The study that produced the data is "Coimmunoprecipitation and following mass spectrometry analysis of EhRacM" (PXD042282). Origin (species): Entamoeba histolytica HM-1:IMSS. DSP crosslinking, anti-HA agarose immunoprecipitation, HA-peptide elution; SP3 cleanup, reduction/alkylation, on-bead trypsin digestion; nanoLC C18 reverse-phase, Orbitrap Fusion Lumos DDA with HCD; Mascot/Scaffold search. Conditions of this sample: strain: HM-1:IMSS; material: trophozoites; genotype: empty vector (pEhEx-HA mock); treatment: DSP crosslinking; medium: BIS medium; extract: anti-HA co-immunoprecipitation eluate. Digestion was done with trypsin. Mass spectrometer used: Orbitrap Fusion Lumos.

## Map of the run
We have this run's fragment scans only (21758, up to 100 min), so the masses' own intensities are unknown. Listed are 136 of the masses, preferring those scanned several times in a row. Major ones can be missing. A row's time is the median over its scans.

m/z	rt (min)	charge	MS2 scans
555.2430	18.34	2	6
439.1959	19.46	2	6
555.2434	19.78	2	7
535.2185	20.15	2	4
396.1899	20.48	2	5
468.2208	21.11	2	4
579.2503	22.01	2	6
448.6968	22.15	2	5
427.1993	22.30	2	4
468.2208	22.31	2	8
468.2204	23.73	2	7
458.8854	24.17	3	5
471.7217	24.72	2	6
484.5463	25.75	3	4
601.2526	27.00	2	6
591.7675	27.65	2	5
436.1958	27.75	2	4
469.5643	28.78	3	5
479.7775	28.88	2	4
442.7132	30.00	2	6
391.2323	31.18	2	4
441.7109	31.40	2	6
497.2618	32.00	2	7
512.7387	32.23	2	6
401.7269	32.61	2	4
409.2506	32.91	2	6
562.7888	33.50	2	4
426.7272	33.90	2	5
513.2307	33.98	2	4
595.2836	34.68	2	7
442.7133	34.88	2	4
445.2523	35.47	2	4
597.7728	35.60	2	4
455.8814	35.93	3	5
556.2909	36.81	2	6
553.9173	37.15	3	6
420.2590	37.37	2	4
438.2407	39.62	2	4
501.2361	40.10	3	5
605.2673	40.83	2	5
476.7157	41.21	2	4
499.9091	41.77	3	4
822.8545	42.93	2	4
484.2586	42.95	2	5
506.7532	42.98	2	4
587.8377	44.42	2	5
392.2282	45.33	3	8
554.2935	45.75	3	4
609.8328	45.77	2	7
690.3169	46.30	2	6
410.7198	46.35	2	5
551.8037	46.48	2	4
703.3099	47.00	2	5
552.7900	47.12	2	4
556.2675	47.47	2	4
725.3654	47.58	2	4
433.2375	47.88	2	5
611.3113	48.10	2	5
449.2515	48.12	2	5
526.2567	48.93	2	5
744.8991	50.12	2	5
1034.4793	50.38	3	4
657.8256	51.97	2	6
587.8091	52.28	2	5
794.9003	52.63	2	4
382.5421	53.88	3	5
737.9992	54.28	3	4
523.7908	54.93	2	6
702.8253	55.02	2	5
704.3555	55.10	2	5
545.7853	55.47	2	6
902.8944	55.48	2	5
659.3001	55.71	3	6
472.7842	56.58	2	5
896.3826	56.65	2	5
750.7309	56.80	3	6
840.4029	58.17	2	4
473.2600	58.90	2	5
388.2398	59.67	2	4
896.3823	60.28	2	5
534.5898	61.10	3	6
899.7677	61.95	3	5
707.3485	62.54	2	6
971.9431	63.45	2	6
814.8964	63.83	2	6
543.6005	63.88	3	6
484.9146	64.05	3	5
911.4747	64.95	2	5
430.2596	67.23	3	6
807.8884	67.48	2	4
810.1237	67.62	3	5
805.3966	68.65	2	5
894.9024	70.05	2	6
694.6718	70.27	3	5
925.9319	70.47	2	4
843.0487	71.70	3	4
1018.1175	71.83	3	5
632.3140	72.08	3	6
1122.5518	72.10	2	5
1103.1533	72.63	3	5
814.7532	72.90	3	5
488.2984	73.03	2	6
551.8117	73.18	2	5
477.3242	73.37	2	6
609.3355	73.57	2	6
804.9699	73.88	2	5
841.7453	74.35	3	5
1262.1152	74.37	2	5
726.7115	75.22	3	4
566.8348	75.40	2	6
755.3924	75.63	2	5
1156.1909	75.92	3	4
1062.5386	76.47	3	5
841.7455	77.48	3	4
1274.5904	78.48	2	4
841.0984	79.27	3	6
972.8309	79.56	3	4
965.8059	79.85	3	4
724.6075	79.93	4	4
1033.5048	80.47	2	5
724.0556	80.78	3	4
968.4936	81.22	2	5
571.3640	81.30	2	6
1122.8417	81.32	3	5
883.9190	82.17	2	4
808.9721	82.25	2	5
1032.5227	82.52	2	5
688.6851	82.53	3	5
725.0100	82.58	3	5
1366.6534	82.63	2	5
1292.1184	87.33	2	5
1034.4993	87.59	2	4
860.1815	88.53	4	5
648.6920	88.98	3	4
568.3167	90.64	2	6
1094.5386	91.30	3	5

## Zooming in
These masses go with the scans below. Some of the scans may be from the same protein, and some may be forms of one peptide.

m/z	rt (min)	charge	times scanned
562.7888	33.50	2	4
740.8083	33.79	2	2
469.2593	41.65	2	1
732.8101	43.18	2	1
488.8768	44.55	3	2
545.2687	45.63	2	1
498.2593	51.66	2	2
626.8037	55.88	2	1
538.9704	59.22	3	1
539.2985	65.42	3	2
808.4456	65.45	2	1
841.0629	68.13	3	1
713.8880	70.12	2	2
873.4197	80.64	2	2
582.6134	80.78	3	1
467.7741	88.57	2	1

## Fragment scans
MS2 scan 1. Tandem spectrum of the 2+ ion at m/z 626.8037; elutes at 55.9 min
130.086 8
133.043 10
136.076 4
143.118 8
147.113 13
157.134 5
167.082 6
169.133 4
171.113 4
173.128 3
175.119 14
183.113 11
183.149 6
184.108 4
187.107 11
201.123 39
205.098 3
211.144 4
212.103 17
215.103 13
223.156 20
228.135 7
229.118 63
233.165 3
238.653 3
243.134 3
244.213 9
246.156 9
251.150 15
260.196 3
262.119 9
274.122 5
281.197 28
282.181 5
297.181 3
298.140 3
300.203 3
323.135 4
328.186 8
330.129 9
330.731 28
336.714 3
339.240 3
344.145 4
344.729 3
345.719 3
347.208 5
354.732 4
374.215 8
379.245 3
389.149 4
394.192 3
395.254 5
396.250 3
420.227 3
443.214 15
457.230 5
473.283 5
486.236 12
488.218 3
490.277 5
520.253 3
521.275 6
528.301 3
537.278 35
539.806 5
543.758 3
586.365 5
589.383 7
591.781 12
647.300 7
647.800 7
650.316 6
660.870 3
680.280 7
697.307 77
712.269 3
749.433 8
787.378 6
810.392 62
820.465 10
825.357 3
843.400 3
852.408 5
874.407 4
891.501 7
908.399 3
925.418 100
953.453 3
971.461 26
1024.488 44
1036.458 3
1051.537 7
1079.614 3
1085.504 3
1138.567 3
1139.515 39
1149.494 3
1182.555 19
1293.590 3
Best match: LDVDLC(+57.02)YQAR (0.99)
From: Galactose/N-acetyl-D-galactosamine lectin light subunit 1 (lgl1, Q03077)
Assignments: immonium C(cam) at 133.043, immonium Y at 136.076, y1 at 175.119, int(DV-28) at 187.107, a2 at 201.123, int(DV) at 215.103, b2 at 229.118, y2 at 246.156, int(LC(+57.02)) at 274.122, b3 at 328.186, int(DVD) at 330.129, y3 at 374.215, int(DLC(+57.02)) at 389.149, b4 at 443.214, int(VDLC(+57.02)) at 488.218, y4-17 at 520.253, y4 at 537.278, y5-17 at 680.280, y5 at 697.307, y6 at 810.392, y7-17 at 908.399, y7 at 925.418, y8 at 1024.488, y9 at 1139.515
Likely co-fragmented peptide: HIKPIVEFGGIEPNPSHETC(+57.02)IK (4+), giving y1 at 147.113, b2 at 251.150, y2 at 260.196, b3 at 379.245, y3 at 420.227, y4 at 521.275, b5 at 589.383, y5 at 650.316, y6 at 787.378, y7 at 874.407, y8 at 971.461, y9 at 1085.504, y10 at 1182.555

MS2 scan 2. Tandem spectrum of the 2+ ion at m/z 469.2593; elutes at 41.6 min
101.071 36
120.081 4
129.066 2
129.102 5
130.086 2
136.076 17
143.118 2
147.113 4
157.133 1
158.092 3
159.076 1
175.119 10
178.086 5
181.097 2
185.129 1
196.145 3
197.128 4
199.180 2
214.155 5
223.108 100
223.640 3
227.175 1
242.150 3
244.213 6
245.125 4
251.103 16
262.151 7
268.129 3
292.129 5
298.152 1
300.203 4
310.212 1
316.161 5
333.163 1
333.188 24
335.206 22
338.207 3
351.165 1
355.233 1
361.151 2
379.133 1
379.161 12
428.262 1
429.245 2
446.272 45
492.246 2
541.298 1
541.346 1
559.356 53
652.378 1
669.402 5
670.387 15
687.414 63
Best match: SYQIIASR (0.99)
From: Galactose/N-acetyl-D-galactosamine lectin light subunit 1 (lgl1, Q03077)
Assignments: immonium Q at 101.071, immonium Y at 136.076, int(IA-28) at 157.133, y1-17 at 158.092, int(AS) at 159.076, y1 at 175.119, int(IA) at 185.129, int(II-28) at 199.180, int(QI-28) at 214.155, a2 at 223.108, y4^2+ at 223.640, int(II) at 227.175, int(QI) at 242.150, y2-17 at 245.125, b2 at 251.103, y2 at 262.151, int(YQ) at 292.129, y3-17 at 316.161, y3 at 333.188, y6-18^2+ at 335.206, a3 at 351.165, int(QII) at 355.233, b3-18 at 361.151, b3 at 379.161, y4-18 at 428.262, y4-17 at 429.245, y4 at 446.272, b4 at 492.246, y5-18 at 541.346, y5 at 559.356, y6-18 at 669.402, y6-17 at 670.387, y6 at 687.414

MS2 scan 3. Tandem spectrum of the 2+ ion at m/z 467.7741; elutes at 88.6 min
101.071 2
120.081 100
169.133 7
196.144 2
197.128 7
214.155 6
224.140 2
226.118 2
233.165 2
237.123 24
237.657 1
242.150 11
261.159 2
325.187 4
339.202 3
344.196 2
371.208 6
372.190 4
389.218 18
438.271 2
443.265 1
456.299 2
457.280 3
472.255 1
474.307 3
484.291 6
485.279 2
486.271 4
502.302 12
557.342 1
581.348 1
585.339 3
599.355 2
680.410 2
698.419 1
Best match: QIFIPVFA (0.99)
From: Galactose/N-acetyl-D-galactosamine lectin light subunit 1 (lgl1, Q03077)
Assignments: a1 at 101.071, immonium F at 120.081, int(PV-28) at 169.133, int(PV) at 197.128, a2 at 214.155, b2-18 at 224.140, int(IF-28) at 233.165, y2 at 237.123, b2 at 242.150, int(IF) at 261.159, int(PVF) at 344.196, b3-18 at 371.208, b3-17 at 372.190, b3 at 389.218, int(FIPV) at 457.280, a4 at 474.307, b4-18 at 484.291, b4-17 at 485.279, b4 at 502.302, b5-18 at 581.348, b5 at 599.355, b6-18 at 680.410, b6 at 698.419

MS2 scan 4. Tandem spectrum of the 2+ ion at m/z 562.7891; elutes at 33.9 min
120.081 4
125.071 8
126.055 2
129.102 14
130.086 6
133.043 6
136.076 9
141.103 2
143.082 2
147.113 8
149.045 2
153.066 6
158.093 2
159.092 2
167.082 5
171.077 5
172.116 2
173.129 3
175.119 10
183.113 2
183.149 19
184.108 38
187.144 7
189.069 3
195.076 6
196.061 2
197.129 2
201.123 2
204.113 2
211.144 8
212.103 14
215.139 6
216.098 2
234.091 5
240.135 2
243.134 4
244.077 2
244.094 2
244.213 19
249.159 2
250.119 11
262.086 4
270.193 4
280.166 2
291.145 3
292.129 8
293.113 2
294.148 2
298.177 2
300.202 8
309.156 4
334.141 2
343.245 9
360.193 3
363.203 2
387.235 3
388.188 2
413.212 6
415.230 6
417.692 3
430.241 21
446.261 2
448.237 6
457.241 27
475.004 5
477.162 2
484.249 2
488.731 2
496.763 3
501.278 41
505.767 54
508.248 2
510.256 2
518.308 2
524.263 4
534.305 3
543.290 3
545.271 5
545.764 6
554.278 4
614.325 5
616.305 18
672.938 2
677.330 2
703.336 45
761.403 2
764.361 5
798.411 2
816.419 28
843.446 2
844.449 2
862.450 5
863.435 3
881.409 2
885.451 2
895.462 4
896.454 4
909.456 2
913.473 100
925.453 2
Best match: NPPLSDAPGTR (0.99)
From: Galactose/N-acetyl-D-galactosamine lectin light subunit 1 (lgl1, Q03077)
Assignments: y1-17 at 158.093, int(LS-28) at 173.129, y1 at 175.119, int(LS-18) at 183.113, int(PL-28) at 183.149, a2 at 184.108, b2-17 at 195.076, int(LS) at 201.123, int(PL) at 211.144, b2 at 212.103, int(PLS-18) at 280.166, b3-18 at 291.145, b3-17 at 292.129, int(PLS) at 298.177, b3 at 309.156, y4-17 at 413.212, y4 at 430.241, y9-18^2+ at 448.237, y9^2+ at 457.241, y5-17 at 484.249, y10-18^2+ at 496.763, y5 at 501.278, y10^2+ at 505.767, int(PPLSD) at 510.256, precursor-17^2+ at 554.278, y6 at 616.305, b7-18 at 677.330, y7 at 703.336, y8-18 at 798.411, y8 at 816.419, y9-18 at 895.462, y9-17 at 896.454, y9 at 913.473

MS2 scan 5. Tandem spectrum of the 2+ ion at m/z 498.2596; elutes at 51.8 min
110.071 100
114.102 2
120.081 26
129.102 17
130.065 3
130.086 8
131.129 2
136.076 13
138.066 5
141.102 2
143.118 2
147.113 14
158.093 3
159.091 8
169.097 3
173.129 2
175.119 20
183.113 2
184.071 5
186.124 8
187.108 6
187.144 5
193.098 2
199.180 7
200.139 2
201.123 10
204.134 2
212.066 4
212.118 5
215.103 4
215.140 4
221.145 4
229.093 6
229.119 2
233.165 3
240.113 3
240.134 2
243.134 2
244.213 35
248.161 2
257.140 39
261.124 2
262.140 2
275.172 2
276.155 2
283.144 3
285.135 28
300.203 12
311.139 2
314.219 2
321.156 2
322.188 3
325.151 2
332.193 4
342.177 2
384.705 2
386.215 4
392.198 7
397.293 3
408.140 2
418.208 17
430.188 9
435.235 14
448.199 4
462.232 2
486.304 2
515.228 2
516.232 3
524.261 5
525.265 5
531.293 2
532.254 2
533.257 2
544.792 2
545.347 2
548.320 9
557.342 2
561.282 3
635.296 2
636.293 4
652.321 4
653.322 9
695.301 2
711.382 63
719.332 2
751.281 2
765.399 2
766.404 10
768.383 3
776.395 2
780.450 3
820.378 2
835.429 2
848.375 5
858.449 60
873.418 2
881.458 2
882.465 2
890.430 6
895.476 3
Best match: HFYLPYR (0.99)
From: Galactose/N-acetyl-D-galactosamine lectin light subunit 1 (lgl1, Q03077)
Assignments: immonium H at 110.071, immonium F at 120.081, immonium Y at 136.076, y1-17 at 158.093, y1 at 175.119, a2 at 257.140, int(PY) at 261.124, int(FY-28) at 283.144, b2 at 285.135, int(FY) at 311.139, y2-17 at 321.156, y3-17 at 418.208, b3-18 at 430.188, y3 at 435.235, b3 at 448.199, y4-17 at 531.293, y4 at 548.320, b4 at 561.282, y5 at 711.382, y6 at 858.449

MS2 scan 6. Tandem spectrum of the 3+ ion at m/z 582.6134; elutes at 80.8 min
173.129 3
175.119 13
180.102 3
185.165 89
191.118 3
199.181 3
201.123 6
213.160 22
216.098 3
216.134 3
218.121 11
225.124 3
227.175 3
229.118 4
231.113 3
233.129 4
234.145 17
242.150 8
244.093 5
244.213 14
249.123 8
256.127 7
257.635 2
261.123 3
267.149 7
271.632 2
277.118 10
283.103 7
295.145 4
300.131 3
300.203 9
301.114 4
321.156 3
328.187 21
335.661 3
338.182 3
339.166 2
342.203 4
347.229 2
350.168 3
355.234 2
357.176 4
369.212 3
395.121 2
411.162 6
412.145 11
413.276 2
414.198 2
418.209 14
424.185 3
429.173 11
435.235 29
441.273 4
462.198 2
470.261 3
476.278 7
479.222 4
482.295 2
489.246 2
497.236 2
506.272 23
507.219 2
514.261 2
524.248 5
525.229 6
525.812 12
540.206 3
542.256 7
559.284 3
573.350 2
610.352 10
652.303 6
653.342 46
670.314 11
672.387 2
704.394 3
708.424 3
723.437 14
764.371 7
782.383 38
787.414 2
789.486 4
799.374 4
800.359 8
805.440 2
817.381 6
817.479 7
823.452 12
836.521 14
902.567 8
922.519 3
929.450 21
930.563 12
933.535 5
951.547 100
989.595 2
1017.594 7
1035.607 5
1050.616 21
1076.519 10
Best match: QGNELQFFEFAPYR (0.99)
From: Galactose/N-acetyl-D-galactosamine lectin light subunit 1 (lgl1, Q03077)
Assignments: y1 at 175.119, y3^2+ at 218.121, b3-17 at 283.103, b3 at 300.131, int(GNE) at 301.114, y2-17 at 321.156, y2 at 338.182, int(NEL-18) at 339.166, int(NEL) at 357.176, b4-18 at 411.162, b4-17 at 412.145, int(GNEL) at 414.198, y3-17 at 418.209, int(FFE) at 424.185, b4 at 429.173, y3 at 435.235, y4-17 at 489.246, y4 at 506.272, a5 at 514.261, b5-18 at 524.248, b5-17 at 525.229, b5 at 542.256, b6-18 at 652.303, y5 at 653.342, b6 at 670.314, y6-18 at 764.371, y6 at 782.383, b7-18 at 799.374, b7-17 at 800.359, b7 at 817.381, y7 at 929.450, y8 at 1076.519

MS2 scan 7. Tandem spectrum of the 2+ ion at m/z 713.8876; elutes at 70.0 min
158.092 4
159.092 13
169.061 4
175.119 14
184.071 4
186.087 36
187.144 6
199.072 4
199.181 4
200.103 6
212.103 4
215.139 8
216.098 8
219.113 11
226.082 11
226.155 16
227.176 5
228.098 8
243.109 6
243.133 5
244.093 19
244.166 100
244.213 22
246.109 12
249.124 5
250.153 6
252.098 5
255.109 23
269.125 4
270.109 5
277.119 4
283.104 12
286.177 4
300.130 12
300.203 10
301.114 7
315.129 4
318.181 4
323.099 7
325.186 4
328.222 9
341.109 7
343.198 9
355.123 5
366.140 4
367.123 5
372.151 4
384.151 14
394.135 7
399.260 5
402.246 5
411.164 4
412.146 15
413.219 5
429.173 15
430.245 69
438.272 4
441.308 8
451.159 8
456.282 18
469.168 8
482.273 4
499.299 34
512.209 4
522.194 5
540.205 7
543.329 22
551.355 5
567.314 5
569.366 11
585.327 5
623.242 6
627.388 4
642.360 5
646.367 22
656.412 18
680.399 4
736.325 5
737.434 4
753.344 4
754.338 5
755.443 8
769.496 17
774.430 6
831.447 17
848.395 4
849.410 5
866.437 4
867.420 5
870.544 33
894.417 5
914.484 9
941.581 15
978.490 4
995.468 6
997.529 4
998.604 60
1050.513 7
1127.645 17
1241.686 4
Best match: GGANEGATLIIWPK (0.99)
From: Galactose/N-acetyl-D-galactosamine lectin light subunit 1 (lgl1, Q03077)
Assignments: a3 at 158.092, immonium W at 159.092, b3 at 186.087, int(TL-28) at 187.144, int(LI-28) at 199.181, int(TL) at 215.139, int(NE-28) at 216.098, int(NE-18) at 226.082, y2-18 at 226.155, int(LI) at 227.176, int(GAN) at 243.109, int(NE) at 244.093, y2 at 244.166, b4-17 at 283.104, int(ATL) at 286.177, b4 at 300.130, int(NEG) at 301.114, int(ANE) at 315.129, int(TLI) at 328.222, int(GATL) at 343.198, int(GANE) at 372.151, int(ATLI) at 399.260, b5-18 at 411.164, b5-17 at 412.146, y3-17 at 413.219, b5 at 429.173, y3 at 430.245, int(TLII) at 441.308, b6-17 at 469.168, b7-17 at 540.205, y4 at 543.329, y5 at 656.412, b9-17 at 754.338, y6 at 769.496, b10-18 at 866.437, b10-17 at 867.420, y7 at 870.544, y8 at 941.581, b11 at 997.529, y9 at 998.604, y10 at 1127.645, y11 at 1241.686

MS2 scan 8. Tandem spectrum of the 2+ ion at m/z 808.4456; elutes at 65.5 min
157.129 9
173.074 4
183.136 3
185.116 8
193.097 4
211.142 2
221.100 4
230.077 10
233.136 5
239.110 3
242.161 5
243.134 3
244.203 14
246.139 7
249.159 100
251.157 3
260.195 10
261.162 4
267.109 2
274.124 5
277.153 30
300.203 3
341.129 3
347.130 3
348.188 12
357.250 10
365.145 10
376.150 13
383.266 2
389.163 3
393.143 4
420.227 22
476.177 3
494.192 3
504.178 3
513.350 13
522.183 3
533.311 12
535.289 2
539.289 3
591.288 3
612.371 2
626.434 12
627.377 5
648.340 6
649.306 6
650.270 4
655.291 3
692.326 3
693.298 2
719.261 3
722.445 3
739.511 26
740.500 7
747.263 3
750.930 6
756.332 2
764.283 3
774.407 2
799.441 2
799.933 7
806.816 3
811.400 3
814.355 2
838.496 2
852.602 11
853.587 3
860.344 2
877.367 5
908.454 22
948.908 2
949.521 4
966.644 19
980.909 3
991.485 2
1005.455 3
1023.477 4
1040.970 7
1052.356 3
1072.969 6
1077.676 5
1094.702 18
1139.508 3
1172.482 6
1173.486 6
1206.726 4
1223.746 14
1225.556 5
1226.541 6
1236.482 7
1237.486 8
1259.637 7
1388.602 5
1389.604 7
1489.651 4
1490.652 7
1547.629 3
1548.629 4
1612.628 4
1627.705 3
Best match: N(+0.98)GGYEQNILLRPLK (0.99)
From: Galactose/N-acetyl-D-galactosamine lectin light subunit 1 (lgl1, Q03077)
Assignments: b3 at 230.077, y2 at 260.195, y3 at 357.250, a4 at 365.145, b4 at 393.143, y4 at 513.350, b5 at 522.183, y10^2+ at 612.371, y5 at 626.434, y6 at 739.511, b7-17 at 747.263, y13^2+ at 750.930, b7 at 764.283, precursor-18^2+ at 799.441, precursor-17^2+ at 799.933, y7 at 852.602, b8-17 at 860.344, b8 at 877.367, y8 at 966.644, y9-17 at 1077.676, y9 at 1094.702, y10-17 at 1206.726, y10 at 1223.746, b11 at 1259.637

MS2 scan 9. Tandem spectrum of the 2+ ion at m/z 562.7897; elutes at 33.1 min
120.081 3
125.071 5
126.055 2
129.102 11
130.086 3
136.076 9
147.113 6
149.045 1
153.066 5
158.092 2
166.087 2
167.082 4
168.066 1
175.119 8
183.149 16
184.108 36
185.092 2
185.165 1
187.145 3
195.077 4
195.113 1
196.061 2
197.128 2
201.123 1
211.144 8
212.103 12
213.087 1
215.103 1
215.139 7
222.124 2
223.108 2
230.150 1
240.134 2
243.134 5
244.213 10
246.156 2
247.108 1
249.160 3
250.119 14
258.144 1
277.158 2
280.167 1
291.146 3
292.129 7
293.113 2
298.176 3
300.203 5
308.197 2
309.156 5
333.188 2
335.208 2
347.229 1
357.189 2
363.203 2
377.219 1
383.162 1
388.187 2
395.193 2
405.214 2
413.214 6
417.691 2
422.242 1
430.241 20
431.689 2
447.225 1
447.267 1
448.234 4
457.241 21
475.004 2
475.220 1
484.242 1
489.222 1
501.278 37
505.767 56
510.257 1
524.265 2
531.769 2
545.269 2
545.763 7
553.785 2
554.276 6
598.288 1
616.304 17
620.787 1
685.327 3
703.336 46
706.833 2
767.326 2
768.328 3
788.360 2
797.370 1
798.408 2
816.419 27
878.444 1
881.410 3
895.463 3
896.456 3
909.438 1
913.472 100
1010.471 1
Same precursor as scan 4. Shared peaks include scan 4's y4, y5, y6, y7, y8, y9, y9^2+ and y10^2+.
Best match: NPPLSDAPGTR (0.99)
From: Galactose/N-acetyl-D-galactosamine lectin light subunit 1 (lgl1, Q03077)
Assignments: y1-17 at 158.092, y1 at 175.119, int(PL-28) at 183.149, a2 at 184.108, b2-17 at 195.077, int(PP) at 195.113, int(LS) at 201.123, int(PL) at 211.144, b2 at 212.103, int(PLS-18) at 280.167, b3-18 at 291.146, b3-17 at 292.129, int(PLS) at 298.176, int(PPL) at 308.197, b3 at 309.156, y3 at 333.188, b4-17 at 405.214, y4-17 at 413.214, b4 at 422.242, y4 at 430.241, y9-18^2+ at 448.234, y9^2+ at 457.241, int(PLSDA) at 484.242, y5 at 501.278, y10^2+ at 505.767, int(PPLSD) at 510.257, precursor-18^2+ at 553.785, precursor-17^2+ at 554.276, y6-18 at 598.288, y6 at 616.304, y7-18 at 685.327, y7 at 703.336, y8-18 at 798.408, y8 at 816.419, y9-18 at 895.463, y9 at 913.472

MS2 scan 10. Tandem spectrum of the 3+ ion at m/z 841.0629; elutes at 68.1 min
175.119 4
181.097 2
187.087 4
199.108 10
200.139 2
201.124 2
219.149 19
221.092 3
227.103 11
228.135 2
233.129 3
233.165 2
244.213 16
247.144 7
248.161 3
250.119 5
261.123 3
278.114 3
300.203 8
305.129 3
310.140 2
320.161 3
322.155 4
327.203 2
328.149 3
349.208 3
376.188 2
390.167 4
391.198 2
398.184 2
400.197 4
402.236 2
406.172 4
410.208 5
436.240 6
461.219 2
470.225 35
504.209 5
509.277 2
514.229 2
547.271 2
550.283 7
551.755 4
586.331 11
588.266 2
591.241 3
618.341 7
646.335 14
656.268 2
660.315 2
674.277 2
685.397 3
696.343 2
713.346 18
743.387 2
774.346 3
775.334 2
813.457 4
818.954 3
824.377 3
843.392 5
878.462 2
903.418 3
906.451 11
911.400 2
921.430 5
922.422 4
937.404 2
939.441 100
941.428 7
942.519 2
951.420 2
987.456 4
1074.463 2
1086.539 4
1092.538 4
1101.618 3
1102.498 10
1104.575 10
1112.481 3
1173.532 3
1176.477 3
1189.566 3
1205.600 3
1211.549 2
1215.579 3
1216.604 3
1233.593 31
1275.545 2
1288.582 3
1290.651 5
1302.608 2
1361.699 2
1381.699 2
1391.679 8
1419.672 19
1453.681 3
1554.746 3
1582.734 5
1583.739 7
Best match: FVYVHPYPTEWYPEYNSTTK (0.99)
From: Galactose/N-acetyl-D-galactosamine lectin light subunit 1 (lgl1, Q03077)
Assignments: int(PT-18) at 181.097, int(PT) at 199.108, a2 at 219.149, int(PE) at 227.103, int(PY-28) at 233.129, b2 at 247.144, y2 at 248.161, int(YN-28) at 250.119, int(PY) at 261.123, int(YN) at 278.114, int(PTE-18) at 310.140, int(PTE) at 328.149, y3 at 349.208, int(YPE) at 390.167, int(HPY) at 398.184, int(YVH) at 400.197, b3 at 410.208, y4 at 436.240, y8-18^2+ at 461.219, y8^2+ at 470.225, int(PEYN) at 504.209, b4 at 509.277, int(PTEW) at 514.229, y5 at 550.283, y9^2+ at 551.755, int(PYPTE) at 588.266, int(PEYNS) at 591.241, a5 at 618.341, b5 at 646.335, y6 at 713.346, b6 at 743.387, int(PYPTEW) at 774.346, y7-18 at 824.377, b7 at 906.451, y8-18 at 921.430, y8-17 at 922.422, y8 at 939.441, b9-18 at 1086.539, y9 at 1102.498, a10 at 1205.600, b10-18 at 1215.579, b10 at 1233.593, y10 at 1288.582, a11 at 1391.679, b11 at 1419.672, a12 at 1554.746, b12 at 1582.734, b12 M+1 at 1583.739

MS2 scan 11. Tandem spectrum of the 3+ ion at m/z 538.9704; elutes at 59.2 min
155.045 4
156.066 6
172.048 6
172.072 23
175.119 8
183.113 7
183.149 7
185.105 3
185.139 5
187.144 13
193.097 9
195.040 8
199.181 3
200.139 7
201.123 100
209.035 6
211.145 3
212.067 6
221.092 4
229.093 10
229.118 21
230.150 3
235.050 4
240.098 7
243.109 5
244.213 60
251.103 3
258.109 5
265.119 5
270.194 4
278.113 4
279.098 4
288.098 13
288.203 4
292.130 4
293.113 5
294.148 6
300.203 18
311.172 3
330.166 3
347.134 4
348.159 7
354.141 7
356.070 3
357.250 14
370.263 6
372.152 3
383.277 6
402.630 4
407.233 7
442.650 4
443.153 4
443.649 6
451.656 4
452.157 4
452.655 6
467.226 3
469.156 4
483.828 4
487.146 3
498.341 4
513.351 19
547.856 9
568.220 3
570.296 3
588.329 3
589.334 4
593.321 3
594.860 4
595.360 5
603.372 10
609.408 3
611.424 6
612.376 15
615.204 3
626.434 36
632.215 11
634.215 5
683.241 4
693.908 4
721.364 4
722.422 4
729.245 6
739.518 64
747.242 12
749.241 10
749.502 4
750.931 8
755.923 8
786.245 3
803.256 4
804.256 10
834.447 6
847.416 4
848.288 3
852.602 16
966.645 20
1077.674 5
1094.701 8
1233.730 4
Relative to scan 8, the neutral mass is about 0.99 Da lighter. Shared peaks include scan 8's y4, y5, y6, y7, y8, y9, y10^2+ and y13^2+. Shifted by that mass: scan 8's b3 to 229.093.
Best match: NGGYEQNILLRPLK (0.99)
From: Galactose/N-acetyl-D-galactosamine lectin light subunit 1 (lgl1, Q03077)
Assignments: b2-17 at 155.045, b2 at 172.072, b3-17 at 212.067, b3 at 229.093, int(GGY) at 278.113, int(EQN-18) at 354.141, y3 at 357.250, y6^2+ at 370.263, int(EQN) at 372.152, int(LLR) at 383.277, y8^2+ at 483.828, y4 at 513.351, y9^2+ at 547.856, y10-18^2+ at 603.372, y5-17 at 609.408, y10^2+ at 612.376, y5 at 626.434, y11^2+ at 693.908, y12^2+ at 722.422, y6 at 739.518, y13^2+ at 750.931, y7 at 852.602, y8 at 966.645, y9-17 at 1077.674, y9 at 1094.701

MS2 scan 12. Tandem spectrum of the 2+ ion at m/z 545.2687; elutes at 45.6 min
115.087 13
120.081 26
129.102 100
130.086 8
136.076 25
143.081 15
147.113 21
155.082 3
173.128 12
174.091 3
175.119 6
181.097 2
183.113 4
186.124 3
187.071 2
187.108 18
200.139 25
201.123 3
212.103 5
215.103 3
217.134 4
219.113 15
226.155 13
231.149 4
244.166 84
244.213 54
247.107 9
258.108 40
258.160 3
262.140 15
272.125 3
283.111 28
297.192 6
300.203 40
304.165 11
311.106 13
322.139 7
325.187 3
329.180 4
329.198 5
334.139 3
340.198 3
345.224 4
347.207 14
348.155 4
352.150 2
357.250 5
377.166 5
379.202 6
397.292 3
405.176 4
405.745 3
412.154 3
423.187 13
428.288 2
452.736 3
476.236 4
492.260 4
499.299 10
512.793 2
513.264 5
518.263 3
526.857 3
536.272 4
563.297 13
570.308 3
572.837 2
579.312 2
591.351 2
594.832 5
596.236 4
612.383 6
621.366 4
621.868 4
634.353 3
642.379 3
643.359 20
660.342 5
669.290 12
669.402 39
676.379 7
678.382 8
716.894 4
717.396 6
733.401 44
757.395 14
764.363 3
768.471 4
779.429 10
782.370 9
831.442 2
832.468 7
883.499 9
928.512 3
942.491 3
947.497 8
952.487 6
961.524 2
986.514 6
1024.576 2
Best match: M(+15.99)YTSYAIPK (0.99)
From: Galactose/N-acetyl-D-galactosamine lectin light subunit 1 (lgl1, Q03077)
Assignments: y1-18 at 129.102, y1-17 at 130.086, immonium Y at 136.076, y1 at 147.113, y2-18 at 226.155, y2 at 244.166, b2-64 at 247.107, a2 at 283.111, b2 at 311.106, int(SYA) at 322.139, int(YTS-18) at 334.139, b3-64 at 348.155, int(YTS) at 352.150, y3 at 357.250, b3 at 412.154, int(TSYA) at 423.187, y4 at 428.288, y5 at 591.351, b6-64 at 669.290, y6 at 678.382, y7 at 779.429, b7-64 at 782.370, y8 at 942.491
Likely co-fragmented peptide: AADVGLAM(+15.99)GIR (2+), giving b2 at 143.081, y1 at 175.119, b3 at 258.108, y3 at 345.224, y4 at 492.260, y5 at 563.297, y6 at 676.379, y7 at 733.401, y8 at 832.468, y9 at 947.497

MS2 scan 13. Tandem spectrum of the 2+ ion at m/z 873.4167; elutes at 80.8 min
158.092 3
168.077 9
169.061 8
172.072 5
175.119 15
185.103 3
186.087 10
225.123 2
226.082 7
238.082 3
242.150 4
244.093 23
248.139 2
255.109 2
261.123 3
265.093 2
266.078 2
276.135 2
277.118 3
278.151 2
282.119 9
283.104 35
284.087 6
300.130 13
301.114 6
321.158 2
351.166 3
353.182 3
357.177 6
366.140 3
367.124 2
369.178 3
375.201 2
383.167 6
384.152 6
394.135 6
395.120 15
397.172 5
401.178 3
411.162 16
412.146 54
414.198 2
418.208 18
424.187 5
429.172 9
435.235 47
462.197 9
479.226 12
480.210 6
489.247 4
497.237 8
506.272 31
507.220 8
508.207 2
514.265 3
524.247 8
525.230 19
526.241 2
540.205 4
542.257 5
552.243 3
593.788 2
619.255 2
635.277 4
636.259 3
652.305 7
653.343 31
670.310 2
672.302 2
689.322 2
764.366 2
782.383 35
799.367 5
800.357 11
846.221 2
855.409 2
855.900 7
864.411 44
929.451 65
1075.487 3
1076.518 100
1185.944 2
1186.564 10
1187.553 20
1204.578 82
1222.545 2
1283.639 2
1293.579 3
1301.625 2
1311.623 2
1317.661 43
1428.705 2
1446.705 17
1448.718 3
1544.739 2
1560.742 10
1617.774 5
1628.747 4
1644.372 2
The same neutral mass as scan 6, in a different charge state and at about the same time. Recurring here: scan 6's b6, y1, y3, y4, y5, y6, y7 and y8.
Best match: QGNELQFFEFAPYR (0.99)
From: Galactose/N-acetyl-D-galactosamine lectin light subunit 1 (lgl1, Q03077)
Assignments: a2 at 158.092, b2-18 at 168.077, b2-17 at 169.061, int(GN) at 172.072, y1 at 175.119, b2 at 186.087, int(NE-18) at 226.082, int(LQ) at 242.150, int(NE) at 244.093, int(QF-28) at 248.139, int(PY) at 261.123, int(QF) at 276.135, int(FE) at 277.118, b3-18 at 282.119, b3-17 at 283.104, b3 at 300.130, int(GNE) at 301.114, y2-17 at 321.158, int(NEL) at 357.177, a4 at 401.178, b4-18 at 411.162, b4-17 at 412.146, int(GNEL) at 414.198, y3-17 at 418.208, int(FFE) at 424.187, b4 at 429.172, y3 at 435.235, int(FAPY) at 479.226, y4-17 at 489.247, y4 at 506.272, a5 at 514.265, b5-18 at 524.247, b5-17 at 525.230, b5 at 542.257, int(QFFE) at 552.243, y9-18^2+ at 593.788, b6-18 at 652.305, y5 at 653.343, b6 at 670.310, y6-18 at 764.366, y6 at 782.383, b7-18 at 799.367, b7-17 at 800.357, precursor-18^2+ at 864.411, y7 at 929.451, b9-18 at 1075.487, y8 at 1076.518, y9-18 at 1186.564, y9-17 at 1187.553, y9 at 1204.578, b10-18 at 1222.545, b11-18 at 1293.579, y10 at 1317.661, y11-18 at 1428.705, y11 at 1446.705, y12 at 1560.742, y13 at 1617.774

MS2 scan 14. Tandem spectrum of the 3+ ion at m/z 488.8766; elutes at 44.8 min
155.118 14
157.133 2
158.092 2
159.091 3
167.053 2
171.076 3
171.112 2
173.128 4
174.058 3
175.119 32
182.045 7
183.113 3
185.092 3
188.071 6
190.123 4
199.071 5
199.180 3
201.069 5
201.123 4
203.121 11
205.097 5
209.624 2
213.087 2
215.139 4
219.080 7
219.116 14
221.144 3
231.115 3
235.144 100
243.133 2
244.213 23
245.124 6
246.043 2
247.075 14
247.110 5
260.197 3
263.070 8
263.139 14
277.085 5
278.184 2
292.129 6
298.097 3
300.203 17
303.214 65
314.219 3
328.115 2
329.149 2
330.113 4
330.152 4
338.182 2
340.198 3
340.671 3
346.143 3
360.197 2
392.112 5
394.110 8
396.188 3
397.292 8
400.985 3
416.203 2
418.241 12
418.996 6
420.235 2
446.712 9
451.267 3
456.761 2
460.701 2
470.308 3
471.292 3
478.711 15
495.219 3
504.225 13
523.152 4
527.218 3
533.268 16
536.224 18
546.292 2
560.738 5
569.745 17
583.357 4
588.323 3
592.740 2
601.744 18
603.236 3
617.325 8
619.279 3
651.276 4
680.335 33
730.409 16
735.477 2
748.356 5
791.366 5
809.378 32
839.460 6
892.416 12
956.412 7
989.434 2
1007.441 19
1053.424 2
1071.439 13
Best match: YVMDM(+15.99)EFDDKR (0.99)
From: Galactose/N-acetyl-D-galactosamine lectin light subunit 1 (lgl1, Q03077)
Assignments: y1-17 at 158.092, y1 at 175.119, int(VM-28) at 203.121, y3^2+ at 209.624, int(MD-28) at 219.080, int(VM) at 231.115, a2 at 235.144, int(MD) at 247.075, int(DM(+15.99)) at 263.070, b2 at 263.139, int(M(+15.99)E) at 277.085, y2 at 303.214, y5^2+ at 340.671, int(VMD) at 346.143, int(DM(+15.99)E) at 392.112, int(MDM(+15.99)) at 394.110, y6-18^2+ at 396.188, y3 at 418.241, y7-64^2+ at 446.712, y7^2+ at 478.711, y8-64^2+ at 504.225, int(MDM(+15.99)E) at 523.152, y8-18^2+ at 527.218, y4 at 533.268, y8^2+ at 536.224, y9-64^2+ at 569.745, y9-18^2+ at 592.740, y9^2+ at 601.744, y10-64^2+ at 619.279, y10^2+ at 651.276, y5 at 680.335, y6-18 at 791.366, y6 at 809.378, y7-64 at 892.416, y7 at 956.412, y8-64 at 1007.441, y8-18 at 1053.424, y8 at 1071.439
Likely co-fragmented peptide: M(+15.99)VLAEIER (2+), giving b2 at 247.110, b3 at 360.197, y4 at 546.292, y5 at 617.325, y6 at 730.409

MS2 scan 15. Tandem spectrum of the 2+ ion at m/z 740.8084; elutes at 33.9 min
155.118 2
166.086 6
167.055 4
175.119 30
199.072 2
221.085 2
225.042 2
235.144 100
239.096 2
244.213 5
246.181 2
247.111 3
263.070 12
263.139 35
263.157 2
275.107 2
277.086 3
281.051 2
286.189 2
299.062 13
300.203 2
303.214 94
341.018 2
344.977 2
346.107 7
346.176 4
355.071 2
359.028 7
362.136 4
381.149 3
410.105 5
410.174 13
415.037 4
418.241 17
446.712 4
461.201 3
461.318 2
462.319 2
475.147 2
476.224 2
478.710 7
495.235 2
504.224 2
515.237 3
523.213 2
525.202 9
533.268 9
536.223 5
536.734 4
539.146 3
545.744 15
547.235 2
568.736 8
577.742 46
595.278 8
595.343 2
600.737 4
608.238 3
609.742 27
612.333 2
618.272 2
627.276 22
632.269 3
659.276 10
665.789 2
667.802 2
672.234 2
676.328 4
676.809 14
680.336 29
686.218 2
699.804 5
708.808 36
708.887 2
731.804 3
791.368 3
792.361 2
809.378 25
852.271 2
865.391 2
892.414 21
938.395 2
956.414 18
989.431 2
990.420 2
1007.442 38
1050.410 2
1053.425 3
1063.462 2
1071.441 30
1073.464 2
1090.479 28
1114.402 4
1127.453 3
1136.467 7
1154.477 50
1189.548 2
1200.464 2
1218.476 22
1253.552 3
Compared with scan 14, the neutral mass is about 15.99 Da heavier. Shared peaks include scan 14's y3, y4, y5, y6, y7, y7^2+, y8 and y8^2+. Shifted by that mass, divided by the ion's charge: scan 14's y9^2+ to 609.742, y10^2+ to 659.276.
Best match: YVM(+15.99)DM(+15.99)EFDDKR (0.99)
From: Galactose/N-acetyl-D-galactosamine lectin light subunit 1 (lgl1, Q03077)
Assignments: y1 at 175.119, a2 at 235.144, int(VM(+15.99)) at 247.111, int(M(+15.99)D) at 263.070, b2 at 263.139, int(M(+15.99)E) at 277.086, y2-17 at 286.189, y2 at 303.214, b3-64 at 346.176, int(VM(+15.99)D) at 362.136, int(M(+15.99)DM(+15.99)) at 410.105, b3 at 410.174, y3 at 418.241, y7-64^2+ at 446.712, b4-64 at 461.201, y7^2+ at 478.710, y8-64^2+ at 504.224, b4 at 525.202, y4 at 533.268, y8^2+ at 536.223, int(M(+15.99)DM(+15.99)E) at 539.146, y9-64^2+ at 577.742, y9-18^2+ at 600.737, b5-64 at 608.238, y9^2+ at 609.742, y10-64^2+ at 627.276, y10^2+ at 659.276, b5 at 672.234, y5 at 680.336, precursor-64^2+ at 708.808, precursor-18^2+ at 731.804, y6-18 at 791.368, y6 at 809.378, y7-64 at 892.414, y7-18 at 938.395, y7 at 956.414, y8-64 at 1007.442, y8-18 at 1053.425, y8 at 1071.441, b9-64 at 1114.402, y9-64 at 1154.477, y9-18 at 1200.464, y9 at 1218.476, y10-64 at 1253.552

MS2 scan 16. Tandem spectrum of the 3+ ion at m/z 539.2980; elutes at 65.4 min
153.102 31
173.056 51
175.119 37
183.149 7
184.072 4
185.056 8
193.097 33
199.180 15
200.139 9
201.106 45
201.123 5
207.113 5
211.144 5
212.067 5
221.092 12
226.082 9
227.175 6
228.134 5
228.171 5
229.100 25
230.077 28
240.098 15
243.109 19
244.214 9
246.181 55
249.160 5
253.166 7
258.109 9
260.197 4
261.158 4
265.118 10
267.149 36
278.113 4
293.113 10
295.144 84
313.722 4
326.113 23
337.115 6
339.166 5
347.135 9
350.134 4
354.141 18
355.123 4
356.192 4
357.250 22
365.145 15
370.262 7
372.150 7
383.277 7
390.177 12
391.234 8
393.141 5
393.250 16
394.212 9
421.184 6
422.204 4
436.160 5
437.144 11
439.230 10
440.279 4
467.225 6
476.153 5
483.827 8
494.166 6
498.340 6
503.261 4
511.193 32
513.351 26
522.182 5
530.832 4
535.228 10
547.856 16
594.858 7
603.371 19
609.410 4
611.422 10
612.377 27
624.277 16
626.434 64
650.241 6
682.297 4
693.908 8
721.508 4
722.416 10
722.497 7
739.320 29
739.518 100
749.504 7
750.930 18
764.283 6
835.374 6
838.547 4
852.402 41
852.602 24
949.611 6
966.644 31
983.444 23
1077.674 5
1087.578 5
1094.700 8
Same neutral mass as scan 8, in a different charge state and at about the same time. Recurring here: scan 8's y4, y5, y6, y7, y8, y9, y10^2+ and y13^2+.
Best match: N(+0.98)GGYEQNILLRPLK (0.99)
From: Galactose/N-acetyl-D-galactosamine lectin light subunit 1 (lgl1, Q03077)
Assignments: b2 at 173.056, b3-18 at 212.067, b3 at 230.077, y2 at 260.197, int(GGY) at 278.113, y5^2+ at 313.722, int(GYE) at 350.134, int(EQN-18) at 354.141, int(QNI) at 356.192, y3 at 357.250, a4 at 365.145, y6^2+ at 370.262, int(EQN) at 372.150, int(LLR) at 383.277, b4 at 393.141, y8^2+ at 483.827, y4 at 513.351, b5 at 522.182, y9^2+ at 547.856, y10-18^2+ at 603.371, y5-17 at 609.410, y10^2+ at 612.377, y5 at 626.434, b6 at 650.241, y11^2+ at 693.908, y12^2+ at 722.416, y6-17 at 722.497, y6 at 739.518, y13^2+ at 750.930, b7 at 764.283, y7 at 852.602, y8-17 at 949.611, y8 at 966.644, y9-17 at 1077.674, y9 at 1094.700

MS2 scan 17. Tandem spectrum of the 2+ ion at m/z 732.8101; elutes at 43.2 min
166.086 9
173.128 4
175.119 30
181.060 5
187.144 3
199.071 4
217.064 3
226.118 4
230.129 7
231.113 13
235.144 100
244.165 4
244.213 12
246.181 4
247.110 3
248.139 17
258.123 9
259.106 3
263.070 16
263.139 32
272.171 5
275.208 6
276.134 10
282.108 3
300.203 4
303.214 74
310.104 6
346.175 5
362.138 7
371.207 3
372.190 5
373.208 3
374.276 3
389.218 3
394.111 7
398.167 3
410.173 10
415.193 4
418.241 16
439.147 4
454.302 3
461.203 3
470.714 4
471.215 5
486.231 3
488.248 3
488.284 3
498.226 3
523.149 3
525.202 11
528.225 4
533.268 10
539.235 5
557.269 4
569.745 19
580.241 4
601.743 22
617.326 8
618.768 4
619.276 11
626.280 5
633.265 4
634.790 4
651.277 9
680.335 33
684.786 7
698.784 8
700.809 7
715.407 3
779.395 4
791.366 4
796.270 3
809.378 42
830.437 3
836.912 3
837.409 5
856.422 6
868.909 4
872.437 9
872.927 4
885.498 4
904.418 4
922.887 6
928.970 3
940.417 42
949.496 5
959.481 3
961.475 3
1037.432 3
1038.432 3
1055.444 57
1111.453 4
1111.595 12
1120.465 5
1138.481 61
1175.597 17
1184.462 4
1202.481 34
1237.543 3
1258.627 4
Same neutral mass as scan 14, at another charge, but 2 min earlier. A modification may sit on another residue here, which would move the fragments between the two sites. Shared peaks include scan 14's y1, y2, y3, y4, y5, y6, y9^2+ and y10^2+.
Best match: YVM(+15.99)DMEFDDKR (0.99)
From: Galactose/N-acetyl-D-galactosamine lectin light subunit 1 (lgl1, Q03077)
Assignments: y1 at 175.119, a2 at 235.144, int(VM(+15.99)) at 247.110, int(M(+15.99)D) at 263.070, b2 at 263.139, y2 at 303.214, b3-64 at 346.175, int(VM(+15.99)D) at 362.138, int(M(+15.99)DM) at 394.111, b3 at 410.173, y3 at 418.241, b4-64 at 461.203, y7^2+ at 470.714, y7^2+ M+1 at 471.215, int(M(+15.99)DME) at 523.149, b4 at 525.202, y8^2+ at 528.225, y4 at 533.268, y9-64^2+ at 569.745, y9^2+ at 601.743, y10-64^2+ at 619.276, y10^2+ at 651.277, y5 at 680.335, precursor-64^2+ at 700.809, y6-18 at 791.366, y6 at 809.378, y7 at 940.417, y8-18 at 1037.432, y8-18 M+1 at 1038.432, y8 at 1055.444, y9-64 at 1138.481, y9-18 at 1184.462, y9 at 1202.481, y10-64 at 1237.543

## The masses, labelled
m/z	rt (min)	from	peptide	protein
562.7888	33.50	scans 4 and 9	NPPLSDAPGTR	lgl1
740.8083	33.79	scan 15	YVM(+15.99)DM(+15.99)EFDDKR	lgl1
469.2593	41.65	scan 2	SYQIIASR	lgl1
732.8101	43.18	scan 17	YVM(+15.99)DMEFDDKR	lgl1
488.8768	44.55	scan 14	YVMDM(+15.99)EFDDKR	lgl1
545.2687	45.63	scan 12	M(+15.99)YTSYAIPK	lgl1
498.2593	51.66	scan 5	HFYLPYR	lgl1
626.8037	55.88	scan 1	LDVDLC(+57.02)YQAR	lgl1
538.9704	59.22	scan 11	NGGYEQNILLRPLK	lgl1
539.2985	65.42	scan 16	N(+0.98)GGYEQNILLRPLK	lgl1
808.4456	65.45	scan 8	N(+0.98)GGYEQNILLRPLK	lgl1
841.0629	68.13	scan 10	FVYVHPYPTEWYPEYNSTTK	lgl1
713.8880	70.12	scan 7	GGANEGATLIIWPK	lgl1
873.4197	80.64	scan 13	QGNELQFFEFAPYR	lgl1
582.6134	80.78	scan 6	QGNELQFFEFAPYR	lgl1
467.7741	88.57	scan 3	QIFIPVFA	lgl1

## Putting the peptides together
- Scans 1, 2, 3, 4, 5, 6, 7, 8, 9, 10, 11, 12, 13, 14, 15, 16 and 17: 11 peptides of Galactose/N-acetyl-D-galactosamine lectin light subunit 1 (lgl1, Q03077). These scans cover residues 103-113, 119-155, 162-186, 190-209, 229-245, 266-273 and 281-288 of its 288 residues.